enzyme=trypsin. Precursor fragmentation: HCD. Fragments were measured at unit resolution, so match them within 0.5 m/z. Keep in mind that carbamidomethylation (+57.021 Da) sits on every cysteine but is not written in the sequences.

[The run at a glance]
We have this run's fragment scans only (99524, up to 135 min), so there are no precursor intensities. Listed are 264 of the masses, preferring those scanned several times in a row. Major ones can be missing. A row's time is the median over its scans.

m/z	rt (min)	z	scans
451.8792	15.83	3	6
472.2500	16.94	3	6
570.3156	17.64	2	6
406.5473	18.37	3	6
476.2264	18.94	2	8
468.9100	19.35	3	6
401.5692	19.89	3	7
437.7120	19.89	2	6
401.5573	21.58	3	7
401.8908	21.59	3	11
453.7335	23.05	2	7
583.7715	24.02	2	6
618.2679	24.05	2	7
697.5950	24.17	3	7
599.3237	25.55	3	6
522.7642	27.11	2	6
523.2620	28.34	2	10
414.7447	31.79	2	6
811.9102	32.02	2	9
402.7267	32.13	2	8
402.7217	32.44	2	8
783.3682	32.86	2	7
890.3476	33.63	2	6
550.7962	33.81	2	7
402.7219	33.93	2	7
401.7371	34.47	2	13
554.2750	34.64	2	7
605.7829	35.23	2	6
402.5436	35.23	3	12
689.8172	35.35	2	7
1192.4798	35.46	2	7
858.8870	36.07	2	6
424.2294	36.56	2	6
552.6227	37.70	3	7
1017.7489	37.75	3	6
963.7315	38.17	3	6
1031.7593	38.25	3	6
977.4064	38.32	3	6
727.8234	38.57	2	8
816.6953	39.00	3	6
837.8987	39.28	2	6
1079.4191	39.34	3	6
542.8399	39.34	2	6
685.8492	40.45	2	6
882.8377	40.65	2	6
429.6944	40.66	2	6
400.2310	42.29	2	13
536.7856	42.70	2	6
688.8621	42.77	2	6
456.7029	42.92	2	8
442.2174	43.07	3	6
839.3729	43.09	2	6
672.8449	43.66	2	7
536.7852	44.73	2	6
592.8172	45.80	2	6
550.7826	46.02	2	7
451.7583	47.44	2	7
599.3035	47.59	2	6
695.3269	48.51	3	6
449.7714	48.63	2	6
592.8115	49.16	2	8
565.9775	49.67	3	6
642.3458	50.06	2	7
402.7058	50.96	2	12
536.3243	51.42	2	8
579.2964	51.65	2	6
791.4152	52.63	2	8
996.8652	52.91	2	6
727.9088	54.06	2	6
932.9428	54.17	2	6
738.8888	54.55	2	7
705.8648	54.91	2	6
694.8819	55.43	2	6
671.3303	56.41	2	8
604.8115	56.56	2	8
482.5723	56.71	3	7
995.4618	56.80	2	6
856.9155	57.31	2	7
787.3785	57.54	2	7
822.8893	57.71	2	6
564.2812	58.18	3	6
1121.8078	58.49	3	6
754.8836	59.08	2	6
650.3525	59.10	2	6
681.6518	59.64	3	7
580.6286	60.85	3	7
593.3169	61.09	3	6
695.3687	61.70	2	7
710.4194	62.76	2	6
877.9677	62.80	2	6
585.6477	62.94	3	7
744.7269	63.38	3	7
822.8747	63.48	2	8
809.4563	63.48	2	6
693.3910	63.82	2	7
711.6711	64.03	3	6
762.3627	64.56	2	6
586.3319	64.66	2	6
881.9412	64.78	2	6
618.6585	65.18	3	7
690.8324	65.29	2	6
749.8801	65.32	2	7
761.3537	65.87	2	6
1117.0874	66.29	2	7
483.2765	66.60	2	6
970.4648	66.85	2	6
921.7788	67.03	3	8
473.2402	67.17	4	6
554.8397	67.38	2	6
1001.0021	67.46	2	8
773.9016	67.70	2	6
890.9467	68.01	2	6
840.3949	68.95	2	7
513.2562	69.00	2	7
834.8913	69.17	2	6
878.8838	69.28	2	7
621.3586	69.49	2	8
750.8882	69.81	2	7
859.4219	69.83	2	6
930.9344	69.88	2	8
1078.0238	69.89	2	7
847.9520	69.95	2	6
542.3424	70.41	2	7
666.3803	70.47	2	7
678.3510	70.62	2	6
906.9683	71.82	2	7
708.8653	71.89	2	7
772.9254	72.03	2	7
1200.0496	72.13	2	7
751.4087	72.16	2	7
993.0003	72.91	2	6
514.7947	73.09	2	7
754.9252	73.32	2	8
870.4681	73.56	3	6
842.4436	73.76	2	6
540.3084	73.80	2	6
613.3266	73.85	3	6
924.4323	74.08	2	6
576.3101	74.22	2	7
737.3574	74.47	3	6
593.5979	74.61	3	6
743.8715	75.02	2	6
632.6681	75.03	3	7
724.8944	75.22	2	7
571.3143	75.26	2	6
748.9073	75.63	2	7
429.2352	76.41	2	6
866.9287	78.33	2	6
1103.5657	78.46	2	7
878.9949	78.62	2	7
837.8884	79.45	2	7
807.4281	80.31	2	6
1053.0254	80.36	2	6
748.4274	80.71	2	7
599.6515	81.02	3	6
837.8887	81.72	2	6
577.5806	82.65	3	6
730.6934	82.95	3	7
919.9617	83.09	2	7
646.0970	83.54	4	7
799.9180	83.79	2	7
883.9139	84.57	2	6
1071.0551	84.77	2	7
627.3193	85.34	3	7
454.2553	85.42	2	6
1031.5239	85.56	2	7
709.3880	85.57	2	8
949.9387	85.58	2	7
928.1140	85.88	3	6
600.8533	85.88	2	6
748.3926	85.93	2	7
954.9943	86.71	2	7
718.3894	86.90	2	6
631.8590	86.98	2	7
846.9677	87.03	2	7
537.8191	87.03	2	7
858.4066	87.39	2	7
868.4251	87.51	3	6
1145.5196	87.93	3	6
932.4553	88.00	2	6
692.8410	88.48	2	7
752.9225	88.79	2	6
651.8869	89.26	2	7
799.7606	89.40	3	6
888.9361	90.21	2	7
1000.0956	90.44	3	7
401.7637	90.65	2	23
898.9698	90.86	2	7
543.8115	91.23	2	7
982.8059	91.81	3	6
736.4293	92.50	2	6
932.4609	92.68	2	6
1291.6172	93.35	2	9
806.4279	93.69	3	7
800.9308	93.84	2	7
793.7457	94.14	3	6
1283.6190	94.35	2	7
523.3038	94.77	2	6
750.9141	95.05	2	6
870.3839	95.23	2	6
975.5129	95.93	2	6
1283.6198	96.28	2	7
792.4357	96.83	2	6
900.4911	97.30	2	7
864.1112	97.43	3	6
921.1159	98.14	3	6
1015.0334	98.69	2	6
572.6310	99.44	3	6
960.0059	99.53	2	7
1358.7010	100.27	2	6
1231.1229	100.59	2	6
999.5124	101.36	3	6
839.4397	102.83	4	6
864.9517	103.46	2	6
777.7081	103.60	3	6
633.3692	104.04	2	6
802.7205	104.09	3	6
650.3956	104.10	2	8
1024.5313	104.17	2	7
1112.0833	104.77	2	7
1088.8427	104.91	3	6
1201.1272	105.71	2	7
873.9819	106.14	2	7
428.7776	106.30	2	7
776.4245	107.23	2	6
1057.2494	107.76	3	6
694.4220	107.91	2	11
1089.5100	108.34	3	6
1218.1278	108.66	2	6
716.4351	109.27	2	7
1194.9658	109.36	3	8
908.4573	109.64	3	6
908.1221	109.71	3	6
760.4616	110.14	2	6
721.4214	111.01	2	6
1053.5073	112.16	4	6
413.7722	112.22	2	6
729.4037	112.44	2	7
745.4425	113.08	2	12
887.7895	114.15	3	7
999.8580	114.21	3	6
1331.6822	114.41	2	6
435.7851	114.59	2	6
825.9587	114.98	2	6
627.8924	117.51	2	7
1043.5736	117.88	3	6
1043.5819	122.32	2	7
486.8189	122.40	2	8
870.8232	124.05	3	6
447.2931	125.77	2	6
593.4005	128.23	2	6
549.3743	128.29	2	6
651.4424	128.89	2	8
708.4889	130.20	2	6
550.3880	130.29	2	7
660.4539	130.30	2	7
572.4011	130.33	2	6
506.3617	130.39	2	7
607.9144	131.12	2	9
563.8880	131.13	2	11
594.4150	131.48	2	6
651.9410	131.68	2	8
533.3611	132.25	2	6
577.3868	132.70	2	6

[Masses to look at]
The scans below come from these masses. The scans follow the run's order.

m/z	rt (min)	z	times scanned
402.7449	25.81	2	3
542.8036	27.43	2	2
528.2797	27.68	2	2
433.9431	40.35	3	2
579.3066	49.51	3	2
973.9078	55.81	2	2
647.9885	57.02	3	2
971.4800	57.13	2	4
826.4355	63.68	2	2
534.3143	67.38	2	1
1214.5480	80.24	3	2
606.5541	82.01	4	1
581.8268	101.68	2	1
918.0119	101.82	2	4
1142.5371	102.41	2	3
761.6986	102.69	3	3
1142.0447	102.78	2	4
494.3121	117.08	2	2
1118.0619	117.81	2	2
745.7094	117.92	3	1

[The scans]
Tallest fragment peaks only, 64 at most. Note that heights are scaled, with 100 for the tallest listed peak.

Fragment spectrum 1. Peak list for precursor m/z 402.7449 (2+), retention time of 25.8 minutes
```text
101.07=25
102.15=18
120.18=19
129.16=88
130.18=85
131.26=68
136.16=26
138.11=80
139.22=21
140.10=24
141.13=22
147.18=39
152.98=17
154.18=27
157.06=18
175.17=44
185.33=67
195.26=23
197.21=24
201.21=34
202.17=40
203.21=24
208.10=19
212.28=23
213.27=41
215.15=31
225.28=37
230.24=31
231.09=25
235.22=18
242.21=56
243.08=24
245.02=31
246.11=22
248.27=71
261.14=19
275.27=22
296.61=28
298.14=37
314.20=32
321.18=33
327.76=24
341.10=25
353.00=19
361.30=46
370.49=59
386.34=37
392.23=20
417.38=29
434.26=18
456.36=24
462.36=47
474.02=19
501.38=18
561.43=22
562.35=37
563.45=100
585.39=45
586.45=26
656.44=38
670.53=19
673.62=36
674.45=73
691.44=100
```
Labelled peaks:
  147.18 y1
  248.27 y2
  361.30 y3
  462.36 y4
  563.45 y5
  691.44 y6
  242.21 b2
  129.16 y1-H2O
Rank 1: IQTTLTK
Confidence: firm, 99%

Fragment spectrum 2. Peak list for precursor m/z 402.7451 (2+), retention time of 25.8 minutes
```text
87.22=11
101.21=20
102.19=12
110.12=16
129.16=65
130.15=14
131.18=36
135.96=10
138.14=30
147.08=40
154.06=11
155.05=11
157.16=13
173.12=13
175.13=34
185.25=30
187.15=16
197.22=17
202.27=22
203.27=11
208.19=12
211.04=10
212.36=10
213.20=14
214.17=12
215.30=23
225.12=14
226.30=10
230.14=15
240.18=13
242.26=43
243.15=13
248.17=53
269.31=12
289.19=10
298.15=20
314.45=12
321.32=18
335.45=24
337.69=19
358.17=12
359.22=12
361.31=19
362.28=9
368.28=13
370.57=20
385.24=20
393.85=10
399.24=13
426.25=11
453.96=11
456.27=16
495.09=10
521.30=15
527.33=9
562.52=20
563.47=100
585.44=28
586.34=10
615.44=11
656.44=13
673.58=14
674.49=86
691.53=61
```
Same precursor as scan 1 and at about the same time. Recurring here: that scan's b2, y1, y2, y3, y5 and y6.
Labelled peaks:
  147.08 y1
  248.17 y2
  361.31 y3
  563.47 y5
  691.53 y6
  242.26 b2
  129.16 y1-H2O
  225.12 b2-NH3
  426.25 b4-H2O
  393.85 precursor-H2O(2+)
Rank 1: IQTTLTK
Confidence: firm, 99%

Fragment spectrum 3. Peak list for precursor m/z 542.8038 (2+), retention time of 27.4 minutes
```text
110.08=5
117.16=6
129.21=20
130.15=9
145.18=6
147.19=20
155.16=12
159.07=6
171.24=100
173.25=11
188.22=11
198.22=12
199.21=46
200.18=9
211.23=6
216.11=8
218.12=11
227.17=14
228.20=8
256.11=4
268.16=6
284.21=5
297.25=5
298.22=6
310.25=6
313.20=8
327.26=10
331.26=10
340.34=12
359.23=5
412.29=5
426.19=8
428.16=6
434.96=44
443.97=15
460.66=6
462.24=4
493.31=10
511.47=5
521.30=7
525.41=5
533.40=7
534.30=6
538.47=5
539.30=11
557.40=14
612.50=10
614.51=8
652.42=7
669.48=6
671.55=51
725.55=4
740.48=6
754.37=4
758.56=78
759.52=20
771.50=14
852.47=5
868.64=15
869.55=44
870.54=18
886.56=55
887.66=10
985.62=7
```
Labelled peaks:
  147.19 y1
  218.12 y2
  331.26 y3
  557.40 y5
  614.51 y6
  671.55 y7
  758.56 y8
  886.56 y9
  443.97 y9(2+)
  985.62 y10
  493.31 y10(2+)
  199.21 b2
  327.26 b3
  754.37 b8
  129.21 y1-H2O
  313.20 y3-H2O
  539.30 y5-H2O
  740.48 y8-H2O
  434.96 y9-H2O(2+)
  310.25 b3-NH3
  171.24 a2
  759.52 y8 M+1
  887.66 y9 M+1
Rank 1: VVQSGGPELAK
Confidence: firm, 99%

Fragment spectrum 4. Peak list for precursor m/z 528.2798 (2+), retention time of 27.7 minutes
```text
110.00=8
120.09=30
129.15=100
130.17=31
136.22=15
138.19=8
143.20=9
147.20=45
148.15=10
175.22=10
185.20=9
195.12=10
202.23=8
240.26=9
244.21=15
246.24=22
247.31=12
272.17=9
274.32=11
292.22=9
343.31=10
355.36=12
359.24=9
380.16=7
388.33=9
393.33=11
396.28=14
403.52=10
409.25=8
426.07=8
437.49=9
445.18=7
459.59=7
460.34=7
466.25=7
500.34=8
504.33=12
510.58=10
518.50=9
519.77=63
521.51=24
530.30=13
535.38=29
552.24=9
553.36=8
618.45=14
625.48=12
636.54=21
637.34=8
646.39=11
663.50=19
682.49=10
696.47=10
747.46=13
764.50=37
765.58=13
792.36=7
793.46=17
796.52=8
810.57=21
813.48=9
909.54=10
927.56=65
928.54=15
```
Labelled peaks:
  147.20 y1
  246.24 y2
  393.33 y3
  521.51 y4
  636.54 y5
  764.50 y6
  927.56 y7
  292.22 b2
  535.38 b4
  663.50 b5
  810.57 b6
  909.54 b7
  129.15 y1-H2O
  618.45 y5-H2O
  747.46 y6-NH3
  274.32 b2-H2O
  646.39 b5-NH3
  792.36 b6-H2O
  793.46 b6-NH3
  519.77 precursor-H2O(2+)
  120.09 imm. F
  136.22 imm. Y
  765.58 y6 M+1
  928.54 y7 M+1
Rank 1: KYQDQFVK
Confidence: firm, 99%

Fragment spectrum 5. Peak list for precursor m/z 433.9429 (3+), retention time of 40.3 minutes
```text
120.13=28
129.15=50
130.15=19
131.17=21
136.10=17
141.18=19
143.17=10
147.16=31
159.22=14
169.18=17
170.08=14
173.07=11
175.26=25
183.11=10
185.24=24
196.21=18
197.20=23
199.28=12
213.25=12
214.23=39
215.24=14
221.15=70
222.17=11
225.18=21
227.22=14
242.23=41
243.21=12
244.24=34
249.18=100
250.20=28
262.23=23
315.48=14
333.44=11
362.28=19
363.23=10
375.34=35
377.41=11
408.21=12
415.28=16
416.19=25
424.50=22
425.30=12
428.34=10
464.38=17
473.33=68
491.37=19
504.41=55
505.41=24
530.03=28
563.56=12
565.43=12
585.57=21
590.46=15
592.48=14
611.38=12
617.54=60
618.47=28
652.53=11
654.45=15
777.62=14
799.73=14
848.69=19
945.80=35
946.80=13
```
Labelled peaks:
  147.16 y1
  464.38 y4
  592.48 y5
  777.62 y7
  848.69 y8
  945.80 y9
  473.33 y9(2+)
  530.03 y10(2+)
  242.23 b2
  129.15 y1-H2O
  225.18 b2-NH3
  214.23 a2
  428.34 precursor-H2O(3+)
  120.13 imm. F
  946.80 y9 M+1
Rank 1: IQIPAGKKVAFK
Confidence: firm, 99%

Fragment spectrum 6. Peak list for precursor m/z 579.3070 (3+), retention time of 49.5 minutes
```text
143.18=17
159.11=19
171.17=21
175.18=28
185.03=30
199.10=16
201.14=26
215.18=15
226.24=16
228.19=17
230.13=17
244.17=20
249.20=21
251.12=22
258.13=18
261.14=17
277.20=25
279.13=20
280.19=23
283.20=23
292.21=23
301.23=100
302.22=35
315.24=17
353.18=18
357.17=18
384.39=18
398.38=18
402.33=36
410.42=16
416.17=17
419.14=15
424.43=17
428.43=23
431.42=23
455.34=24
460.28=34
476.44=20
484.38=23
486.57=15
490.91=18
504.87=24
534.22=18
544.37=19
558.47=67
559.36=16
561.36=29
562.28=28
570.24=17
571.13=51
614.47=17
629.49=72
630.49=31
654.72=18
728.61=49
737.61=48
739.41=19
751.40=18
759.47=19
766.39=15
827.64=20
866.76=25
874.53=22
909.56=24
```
Labelled peaks:
  301.23 y3
  402.33 y4
  558.47 y6
  629.49 y7
  728.61 y8
  827.64 y9
  759.47 y15(2+)
  909.56 b8
  455.34 b8(2+)
  504.87 b9(2+)
  384.39 y4-H2O
  484.38 y5-NH3
  201.14 b2-H2O
  559.36 y6 M+1
  630.49 y7 M+1
Rank 1: AM[Oxidation]KEFGTQVVAGVTPGK
Confidence: firm, 99%

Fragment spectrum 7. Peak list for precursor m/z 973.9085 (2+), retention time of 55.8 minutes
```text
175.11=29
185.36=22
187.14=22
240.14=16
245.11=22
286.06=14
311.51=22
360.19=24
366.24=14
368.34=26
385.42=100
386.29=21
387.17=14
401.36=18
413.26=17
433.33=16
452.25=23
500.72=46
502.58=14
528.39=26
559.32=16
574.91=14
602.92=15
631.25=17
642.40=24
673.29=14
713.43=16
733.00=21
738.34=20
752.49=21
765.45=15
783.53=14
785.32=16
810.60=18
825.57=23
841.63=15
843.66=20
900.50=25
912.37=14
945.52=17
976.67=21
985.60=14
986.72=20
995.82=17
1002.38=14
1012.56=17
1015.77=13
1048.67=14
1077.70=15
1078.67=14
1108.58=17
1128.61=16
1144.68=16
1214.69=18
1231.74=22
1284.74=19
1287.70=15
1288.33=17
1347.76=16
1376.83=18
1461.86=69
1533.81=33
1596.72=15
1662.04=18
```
Labelled peaks:
  175.11 y1
  385.42 y3
  500.72 y4
  642.40 y6
  900.50 y8
  1144.68 y10
  1231.74 y11
  1461.86 y13
  187.14 b2
  286.06 b3
  368.34 y3-NH3
  1012.56 y9-NH3
  1214.69 y11-NH3
  785.32 b8-H2O
  1287.70 b12-H2O
  386.29 y3 M+1
Rank 1: EGVEAN[Deamidated]DSDEEEAADPIR
Confidence: good, 90%

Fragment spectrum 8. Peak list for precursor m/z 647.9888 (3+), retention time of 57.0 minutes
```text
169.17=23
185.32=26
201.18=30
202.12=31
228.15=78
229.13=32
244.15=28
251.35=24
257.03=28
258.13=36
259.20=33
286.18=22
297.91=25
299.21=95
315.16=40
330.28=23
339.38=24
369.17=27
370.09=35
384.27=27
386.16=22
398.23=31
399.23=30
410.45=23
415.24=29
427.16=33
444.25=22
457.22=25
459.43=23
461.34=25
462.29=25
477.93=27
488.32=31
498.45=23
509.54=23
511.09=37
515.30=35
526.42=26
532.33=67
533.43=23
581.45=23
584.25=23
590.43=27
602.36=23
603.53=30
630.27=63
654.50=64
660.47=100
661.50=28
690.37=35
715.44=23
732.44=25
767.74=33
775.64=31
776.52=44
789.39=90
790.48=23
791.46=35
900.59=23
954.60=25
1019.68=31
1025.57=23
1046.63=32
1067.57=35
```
Labelled peaks:
  461.34 y4
  532.33 y5
  603.53 y6
  660.47 y7
  789.39 y8
  459.43 y9(2+)
  1046.63 y10
  228.15 b2
  299.21 b3
  398.23 b4
  526.42 b5
  654.50 b6
  1025.57 b9
  201.18 y2-NH3
  444.25 y4-NH3
  732.44 b14-H2O(2+)
  533.43 y5 M+1
  661.50 y7 M+1
  790.48 y8 M+1
Rank 1: VQAVQQLEEQEGAAQDAK
Confidence: firm, 99%

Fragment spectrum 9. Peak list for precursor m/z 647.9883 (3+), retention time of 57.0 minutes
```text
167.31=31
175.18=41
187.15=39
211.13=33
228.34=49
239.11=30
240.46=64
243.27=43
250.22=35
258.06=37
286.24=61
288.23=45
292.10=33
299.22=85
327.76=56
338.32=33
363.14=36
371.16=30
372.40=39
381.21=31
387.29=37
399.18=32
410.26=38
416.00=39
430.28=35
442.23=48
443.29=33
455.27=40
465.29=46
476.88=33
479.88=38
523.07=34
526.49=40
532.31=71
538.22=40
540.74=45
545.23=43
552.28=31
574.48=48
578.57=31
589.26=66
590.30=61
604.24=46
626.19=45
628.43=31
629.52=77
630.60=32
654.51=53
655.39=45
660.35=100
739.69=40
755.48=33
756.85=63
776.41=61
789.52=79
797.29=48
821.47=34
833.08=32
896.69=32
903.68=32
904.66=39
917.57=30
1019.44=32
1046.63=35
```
Same precursor as scan 8 and at about the same time. Recurring here: that scan's b2, b3, b5, b6, y5, y7, y8 and y10.
Labelled peaks:
  532.31 y5
  660.35 y7
  789.52 y8
  917.57 y9
  1046.63 y10
  228.34 b2
  299.22 b3
  526.49 b5
  654.51 b6
  896.69 b8
Rank 1: VQAVQQLEEQEGAAQDAK
Confidence: firm, 99%

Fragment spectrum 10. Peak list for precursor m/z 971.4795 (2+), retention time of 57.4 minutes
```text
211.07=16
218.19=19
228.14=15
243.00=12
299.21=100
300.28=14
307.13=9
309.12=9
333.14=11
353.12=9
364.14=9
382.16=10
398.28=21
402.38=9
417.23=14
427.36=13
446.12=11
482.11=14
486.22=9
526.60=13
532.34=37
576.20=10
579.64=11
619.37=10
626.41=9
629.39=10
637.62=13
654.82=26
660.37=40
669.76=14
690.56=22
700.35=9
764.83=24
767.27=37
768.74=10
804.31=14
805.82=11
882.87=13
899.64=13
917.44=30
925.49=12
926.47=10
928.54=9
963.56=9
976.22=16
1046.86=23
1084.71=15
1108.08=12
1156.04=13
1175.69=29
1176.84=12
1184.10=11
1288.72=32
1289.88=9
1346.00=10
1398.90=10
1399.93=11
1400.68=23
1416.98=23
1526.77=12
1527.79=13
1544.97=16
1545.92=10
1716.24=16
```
The same neutral mass as scan 8, in a different charge state and at about the same time. Recurring here: that scan's b2, b3, b4, y5 and y7.
Labelled peaks:
  218.19 y2
  333.14 y3
  532.34 y5
  660.37 y7
  917.44 y9
  1175.69 y11
  1288.72 y12
  1544.97 y14
  228.14 b2
  299.21 b3
  398.28 b4
  767.27 b7
  1526.77 y14-H2O
  1527.79 y14-NH3
  211.07 b2-NH3
  626.41 a6
  1176.84 y11 M+1
  1289.88 y12 M+1
  1545.92 y14 M+1
Rank 1: VQAVQQLEEQEGAAQDAK
Confidence: firm, 99%

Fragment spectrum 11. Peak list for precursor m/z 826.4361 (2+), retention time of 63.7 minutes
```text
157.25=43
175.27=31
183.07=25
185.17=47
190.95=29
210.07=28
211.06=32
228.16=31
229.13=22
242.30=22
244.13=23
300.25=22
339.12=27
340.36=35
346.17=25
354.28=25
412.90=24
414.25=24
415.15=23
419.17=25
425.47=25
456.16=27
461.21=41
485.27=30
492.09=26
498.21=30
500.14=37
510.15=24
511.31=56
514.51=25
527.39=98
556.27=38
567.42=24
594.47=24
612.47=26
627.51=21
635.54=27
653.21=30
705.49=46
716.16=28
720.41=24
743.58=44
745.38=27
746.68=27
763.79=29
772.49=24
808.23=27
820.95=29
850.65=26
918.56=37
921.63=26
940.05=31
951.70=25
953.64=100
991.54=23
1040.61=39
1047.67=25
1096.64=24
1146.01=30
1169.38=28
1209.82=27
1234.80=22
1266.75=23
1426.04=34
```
Labelled peaks:
  175.27 y1
  527.39 y5
  743.58 y7
  953.64 y9
  1040.61 y10
  1266.75 y12
  612.47 b7
  157.25 y1-H2O
  594.47 b7-H2O
  244.13 a3
Rank 1: VTAGGPESPITDPAALR
Confidence: good, 90%

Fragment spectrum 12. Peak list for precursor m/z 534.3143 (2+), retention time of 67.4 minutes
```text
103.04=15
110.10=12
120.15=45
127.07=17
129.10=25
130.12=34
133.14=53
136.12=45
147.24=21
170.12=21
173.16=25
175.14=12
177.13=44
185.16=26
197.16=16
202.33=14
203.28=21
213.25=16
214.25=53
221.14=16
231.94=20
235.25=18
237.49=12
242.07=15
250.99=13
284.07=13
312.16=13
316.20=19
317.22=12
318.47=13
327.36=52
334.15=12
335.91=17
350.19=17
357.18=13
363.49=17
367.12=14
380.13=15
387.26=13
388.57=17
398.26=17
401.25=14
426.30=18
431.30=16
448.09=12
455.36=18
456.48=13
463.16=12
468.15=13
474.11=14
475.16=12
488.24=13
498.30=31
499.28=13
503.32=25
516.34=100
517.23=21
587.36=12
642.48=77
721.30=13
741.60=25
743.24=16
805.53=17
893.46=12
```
Labelled peaks:
  175.14 y1
  642.48 y6
  741.60 y7
  214.25 b2
  327.36 b3
  426.30 b4
  893.46 b9
  197.16 b2-NH3
Rank 1: VNLVPALEGR
Confidence: firm, 99%

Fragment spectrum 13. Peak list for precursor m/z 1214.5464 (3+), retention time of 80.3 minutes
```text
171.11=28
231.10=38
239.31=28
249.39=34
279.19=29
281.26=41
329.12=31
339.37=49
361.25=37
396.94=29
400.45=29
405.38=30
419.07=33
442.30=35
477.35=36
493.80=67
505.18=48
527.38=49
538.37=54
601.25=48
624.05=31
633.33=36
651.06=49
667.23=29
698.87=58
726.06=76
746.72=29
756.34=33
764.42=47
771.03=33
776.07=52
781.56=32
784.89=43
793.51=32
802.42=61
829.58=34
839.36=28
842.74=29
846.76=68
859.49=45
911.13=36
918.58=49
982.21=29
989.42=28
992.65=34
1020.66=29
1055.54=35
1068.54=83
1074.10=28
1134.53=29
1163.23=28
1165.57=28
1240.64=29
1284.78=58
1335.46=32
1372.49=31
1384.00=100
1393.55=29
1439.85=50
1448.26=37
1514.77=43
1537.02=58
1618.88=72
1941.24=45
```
Labelled peaks:
  400.45 y3
  1284.78 y10
  1335.46 y22(2+)
  1384.00 y23(2+)
Rank 1: LDAATM[Oxidation]QQPVSDADLQSYYDQHQDQFTQPQR as its M+1 isotope
Confidence: speculative, 30%

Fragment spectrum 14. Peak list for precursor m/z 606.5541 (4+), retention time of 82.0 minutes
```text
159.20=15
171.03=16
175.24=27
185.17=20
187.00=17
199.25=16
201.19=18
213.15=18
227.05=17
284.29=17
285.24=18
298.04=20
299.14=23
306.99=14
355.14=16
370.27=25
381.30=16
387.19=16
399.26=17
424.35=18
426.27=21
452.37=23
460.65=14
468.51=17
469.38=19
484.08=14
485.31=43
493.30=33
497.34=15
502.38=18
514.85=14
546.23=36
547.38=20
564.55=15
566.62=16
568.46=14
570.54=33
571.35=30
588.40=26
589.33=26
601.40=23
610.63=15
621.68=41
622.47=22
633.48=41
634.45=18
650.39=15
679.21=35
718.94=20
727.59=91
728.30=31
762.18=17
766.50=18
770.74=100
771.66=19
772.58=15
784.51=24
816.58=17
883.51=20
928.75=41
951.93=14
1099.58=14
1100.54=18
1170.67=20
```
Labelled peaks:
  175.24 y1
  399.26 y3
  546.23 y4
  633.48 y5
  1099.58 y9
  1170.67 y10
  621.68 y11(2+)
  679.21 y12(2+)
  485.31 y13(3+)
  928.75 y17(2+)
  171.03 b2
  284.29 b3
  469.38 b5
  568.46 b6
  784.51 b8
  452.37 b5-NH3
  766.50 b8-H2O
  381.30 y3-H2O or b4-NH3
  727.59 y13(2+) or b15(2+)
  762.18 b16-H2O(2+) or y14-H2O(2+)
  883.51 y7 or b9
  634.45 y5 M+1
Rank 1: AVLNAVESVSPDAAESLHSFSHR
Confidence: firm, 99%

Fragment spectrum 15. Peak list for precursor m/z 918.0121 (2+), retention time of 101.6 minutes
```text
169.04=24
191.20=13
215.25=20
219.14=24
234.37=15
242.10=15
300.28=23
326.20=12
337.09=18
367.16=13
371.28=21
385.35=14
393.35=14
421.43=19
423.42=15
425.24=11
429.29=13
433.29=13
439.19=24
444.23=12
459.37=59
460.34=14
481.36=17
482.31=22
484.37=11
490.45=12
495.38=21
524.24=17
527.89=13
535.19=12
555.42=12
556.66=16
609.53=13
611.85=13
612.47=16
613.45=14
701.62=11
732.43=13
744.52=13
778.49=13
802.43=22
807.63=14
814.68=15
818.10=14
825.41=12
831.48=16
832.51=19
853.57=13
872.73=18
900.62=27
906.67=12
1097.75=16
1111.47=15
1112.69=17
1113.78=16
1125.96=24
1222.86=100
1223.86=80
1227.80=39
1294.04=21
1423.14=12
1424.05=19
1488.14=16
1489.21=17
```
Labelled peaks:
  234.37 y2
  459.37 y5
  701.62 y7
  802.43 y8
  1125.96 y11
  1222.86 y12
  1294.04 y13
  1423.14 y14
  853.57 y17(2+)
  300.28 b3
  807.63 b8
  555.42 y6-NH3
  524.24 b5-H2O
  215.25 a2
  385.35 a4
  460.34 y5 M+1
  1223.86 y12 M+1
Rank 1: ELGLEAPPLLTELPAGSK
Confidence: firm, 99%

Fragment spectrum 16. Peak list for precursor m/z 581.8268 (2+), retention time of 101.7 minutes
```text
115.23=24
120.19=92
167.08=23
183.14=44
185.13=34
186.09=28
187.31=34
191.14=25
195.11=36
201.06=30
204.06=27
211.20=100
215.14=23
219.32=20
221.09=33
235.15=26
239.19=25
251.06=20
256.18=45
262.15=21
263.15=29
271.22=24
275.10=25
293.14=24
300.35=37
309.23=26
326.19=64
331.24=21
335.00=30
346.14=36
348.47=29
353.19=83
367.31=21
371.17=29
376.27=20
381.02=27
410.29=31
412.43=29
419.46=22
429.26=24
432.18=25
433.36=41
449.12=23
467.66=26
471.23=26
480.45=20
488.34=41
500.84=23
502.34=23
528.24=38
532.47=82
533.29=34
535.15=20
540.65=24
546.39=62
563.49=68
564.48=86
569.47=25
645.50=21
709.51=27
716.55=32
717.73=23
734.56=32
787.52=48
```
Labelled peaks:
  433.36 y5
  532.47 y6
  645.50 y7
  716.55 y8
  787.52 y9
  263.15 b2
  376.27 b3
  429.26 b4-H2O
  235.15 a2
  533.29 y6 M+1
Rank 1: FDLAALVSAAGK
Confidence: firm, 99%

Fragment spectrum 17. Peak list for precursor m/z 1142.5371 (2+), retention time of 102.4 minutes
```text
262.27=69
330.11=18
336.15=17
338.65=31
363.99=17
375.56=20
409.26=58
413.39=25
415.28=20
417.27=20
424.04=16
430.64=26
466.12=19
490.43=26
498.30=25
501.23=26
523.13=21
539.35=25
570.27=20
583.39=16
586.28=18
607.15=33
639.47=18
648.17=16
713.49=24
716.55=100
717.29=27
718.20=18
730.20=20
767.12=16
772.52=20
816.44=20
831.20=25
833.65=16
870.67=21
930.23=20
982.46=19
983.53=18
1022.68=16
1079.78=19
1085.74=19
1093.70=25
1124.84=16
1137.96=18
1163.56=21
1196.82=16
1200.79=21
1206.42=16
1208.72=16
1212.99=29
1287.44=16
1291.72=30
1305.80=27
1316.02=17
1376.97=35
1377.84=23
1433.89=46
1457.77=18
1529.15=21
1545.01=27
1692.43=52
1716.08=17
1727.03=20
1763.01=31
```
Labelled peaks:
  490.43 y4
  716.55 y6
  1093.70 y9
  1208.72 y10
  1376.97 y12
  1433.89 y13
  1763.01 y16
  262.27 b2
  409.26 b3
  1377.84 y12 M+1
Rank 1: FNFLAEEGPAN[Deamidated]DYVPELTEK
Confidence: fair, 70%

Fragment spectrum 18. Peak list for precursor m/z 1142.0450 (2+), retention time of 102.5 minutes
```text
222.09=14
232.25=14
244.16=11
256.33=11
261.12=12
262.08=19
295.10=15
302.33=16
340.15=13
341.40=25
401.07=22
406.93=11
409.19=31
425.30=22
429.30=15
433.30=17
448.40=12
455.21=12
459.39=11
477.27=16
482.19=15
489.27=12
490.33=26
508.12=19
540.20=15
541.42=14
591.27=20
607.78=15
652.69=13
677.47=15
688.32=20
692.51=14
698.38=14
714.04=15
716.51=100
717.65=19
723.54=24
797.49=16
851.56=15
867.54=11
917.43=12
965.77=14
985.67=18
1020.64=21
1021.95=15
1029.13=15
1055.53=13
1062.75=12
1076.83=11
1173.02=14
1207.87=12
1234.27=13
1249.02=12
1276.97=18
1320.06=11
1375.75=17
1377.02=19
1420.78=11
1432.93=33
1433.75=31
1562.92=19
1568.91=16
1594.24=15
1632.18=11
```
Labelled peaks:
  490.33 y4
  716.51 y6
  1207.87 y10
  1375.75 y12
  688.32 y12(2+)
  1432.93 y13
  262.08 b2
  409.19 b3
  851.56 b7
  698.38 y6-H2O
  797.49 y7-H2O
  244.16 b2-H2O
  717.65 y6 M+1
  1433.75 y13 M+1
Rank 1: FNFLAEEGPANDYVPELTEK
Confidence: good, 90%

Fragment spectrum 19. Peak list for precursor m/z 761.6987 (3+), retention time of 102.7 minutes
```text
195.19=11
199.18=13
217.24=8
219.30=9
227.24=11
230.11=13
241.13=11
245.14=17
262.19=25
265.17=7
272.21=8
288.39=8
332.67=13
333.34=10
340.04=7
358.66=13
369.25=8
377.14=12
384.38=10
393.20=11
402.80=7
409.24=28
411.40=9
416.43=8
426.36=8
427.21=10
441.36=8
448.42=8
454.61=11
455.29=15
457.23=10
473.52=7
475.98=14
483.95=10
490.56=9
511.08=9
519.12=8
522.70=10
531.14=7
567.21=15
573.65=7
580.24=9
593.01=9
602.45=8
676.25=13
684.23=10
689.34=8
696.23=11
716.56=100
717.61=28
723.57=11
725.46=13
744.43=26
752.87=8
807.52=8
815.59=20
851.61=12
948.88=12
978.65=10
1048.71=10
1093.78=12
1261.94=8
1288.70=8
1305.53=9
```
Same neutral mass as scan 18, at another charge and at about the same time. Shared peaks include scan 18's b2, b3, b7, y4 and y6.
Labelled peaks:
  377.14 y3
  490.56 y4
  716.56 y6
  815.59 y7
  978.65 y8
  1093.78 y9
  262.19 b2
  409.24 b3
  851.61 b7
  426.36 b7(2+)
  1305.53 b12
  473.52 y4-NH3
  602.45 y5-NH3
  245.14 b2-NH3
  1288.70 b12-NH3
  717.61 y6 M+1
Rank 1: FNFLAEEGPANDYVPELTEK
Confidence: firm, 99%

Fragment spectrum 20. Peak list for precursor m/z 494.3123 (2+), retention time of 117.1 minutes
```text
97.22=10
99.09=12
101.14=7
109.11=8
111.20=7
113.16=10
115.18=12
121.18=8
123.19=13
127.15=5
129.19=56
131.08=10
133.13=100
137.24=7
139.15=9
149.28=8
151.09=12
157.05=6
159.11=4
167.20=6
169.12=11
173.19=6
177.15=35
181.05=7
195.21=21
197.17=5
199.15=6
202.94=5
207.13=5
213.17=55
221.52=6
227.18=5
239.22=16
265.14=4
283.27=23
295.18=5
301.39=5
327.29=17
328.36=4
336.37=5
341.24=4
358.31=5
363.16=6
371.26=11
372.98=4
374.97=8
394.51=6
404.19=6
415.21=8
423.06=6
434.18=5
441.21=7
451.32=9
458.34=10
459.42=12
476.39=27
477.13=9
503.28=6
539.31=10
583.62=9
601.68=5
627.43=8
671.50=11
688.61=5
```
Labelled peaks: nothing assigned
Rank 1: unassigned

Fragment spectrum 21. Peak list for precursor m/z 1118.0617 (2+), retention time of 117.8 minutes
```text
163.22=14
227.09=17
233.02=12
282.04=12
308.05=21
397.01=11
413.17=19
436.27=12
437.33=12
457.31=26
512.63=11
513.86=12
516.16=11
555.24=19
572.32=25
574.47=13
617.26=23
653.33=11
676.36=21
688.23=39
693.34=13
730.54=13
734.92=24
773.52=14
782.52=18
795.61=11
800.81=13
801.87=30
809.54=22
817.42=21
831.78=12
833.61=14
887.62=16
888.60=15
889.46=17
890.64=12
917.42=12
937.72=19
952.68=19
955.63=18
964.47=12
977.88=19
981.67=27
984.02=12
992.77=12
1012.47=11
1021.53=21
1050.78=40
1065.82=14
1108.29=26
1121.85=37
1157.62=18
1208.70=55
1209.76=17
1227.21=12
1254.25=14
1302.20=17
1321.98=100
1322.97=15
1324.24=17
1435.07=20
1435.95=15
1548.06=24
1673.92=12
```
Labelled peaks:
  457.31 y4
  800.81 y7
  887.62 y8
  1050.78 y9
  1121.85 y10
  1208.70 y11
  1321.98 y12
  1435.07 y13
  1548.06 y14
  617.26 b6
  688.23 b7
  782.52 y7-H2O
  413.17 b4-H2O
  773.52 a8
  1209.76 y11 M+1
  1322.97 y12 M+1
Rank 1: DVESADALIISAYSLTEGPQR
Confidence: firm, 99%

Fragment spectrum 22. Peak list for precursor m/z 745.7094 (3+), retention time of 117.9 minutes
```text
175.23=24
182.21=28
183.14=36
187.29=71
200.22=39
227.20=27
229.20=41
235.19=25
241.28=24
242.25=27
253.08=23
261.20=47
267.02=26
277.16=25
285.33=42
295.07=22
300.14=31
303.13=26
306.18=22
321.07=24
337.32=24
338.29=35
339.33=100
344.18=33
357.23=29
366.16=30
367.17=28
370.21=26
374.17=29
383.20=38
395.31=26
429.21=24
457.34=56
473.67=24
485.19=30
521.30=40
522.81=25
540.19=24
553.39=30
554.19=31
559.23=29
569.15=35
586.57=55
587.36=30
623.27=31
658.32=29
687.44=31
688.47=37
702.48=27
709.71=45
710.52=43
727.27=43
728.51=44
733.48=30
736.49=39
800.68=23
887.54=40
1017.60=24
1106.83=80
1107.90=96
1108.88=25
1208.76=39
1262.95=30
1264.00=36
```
The same neutral mass as scan 21, at another charge and at about the same time. The peaks in common include scan 21's b7, y4, y7, y8 and y11.
Labelled peaks:
  175.23 y1
  303.13 y2
  457.34 y4
  229.20 y4(2+)
  586.57 y5
  687.44 y6
  800.68 y7
  887.54 y8
  1208.76 y11
  344.18 b3
  688.47 b7
  285.33 y2-H2O
  187.29 a2
Rank 1: DVESADALIISAYSLTEGPQR
Confidence: firm, 99%

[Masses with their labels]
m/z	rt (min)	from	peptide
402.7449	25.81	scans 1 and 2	IQTTLTK
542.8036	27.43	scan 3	VVQSGGPELAK
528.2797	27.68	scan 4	KYQDQFVK
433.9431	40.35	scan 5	IQIPAGKKVAFK
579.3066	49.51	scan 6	AM[Oxidation]KEFGTQVVAGVTPGK
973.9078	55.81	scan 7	EGVEAN[Deamidated]DSDEEEAADPIR
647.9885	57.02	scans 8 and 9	VQAVQQLEEQEGAAQDAK
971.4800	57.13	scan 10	VQAVQQLEEQEGAAQDAK
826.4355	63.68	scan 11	VTAGGPESPITDPAALR
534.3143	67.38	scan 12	VNLVPALEGR
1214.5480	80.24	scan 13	LDAATM[Oxidation]QQPVSDADLQSYYDQHQDQFTQPQR as its M+1 isotope (only a guess)
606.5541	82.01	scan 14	AVLNAVESVSPDAAESLHSFSHR
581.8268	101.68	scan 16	FDLAALVSAAGK
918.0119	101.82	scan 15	ELGLEAPPLLTELPAGSK
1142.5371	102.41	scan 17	FNFLAEEGPAN[Deamidated]DYVPELTEK (uncertain)
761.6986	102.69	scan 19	FNFLAEEGPANDYVPELTEK
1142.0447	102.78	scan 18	FNFLAEEGPANDYVPELTEK
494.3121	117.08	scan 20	not assigned
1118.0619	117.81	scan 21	DVESADALIISAYSLTEGPQR
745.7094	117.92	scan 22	DVESADALIISAYSLTEGPQR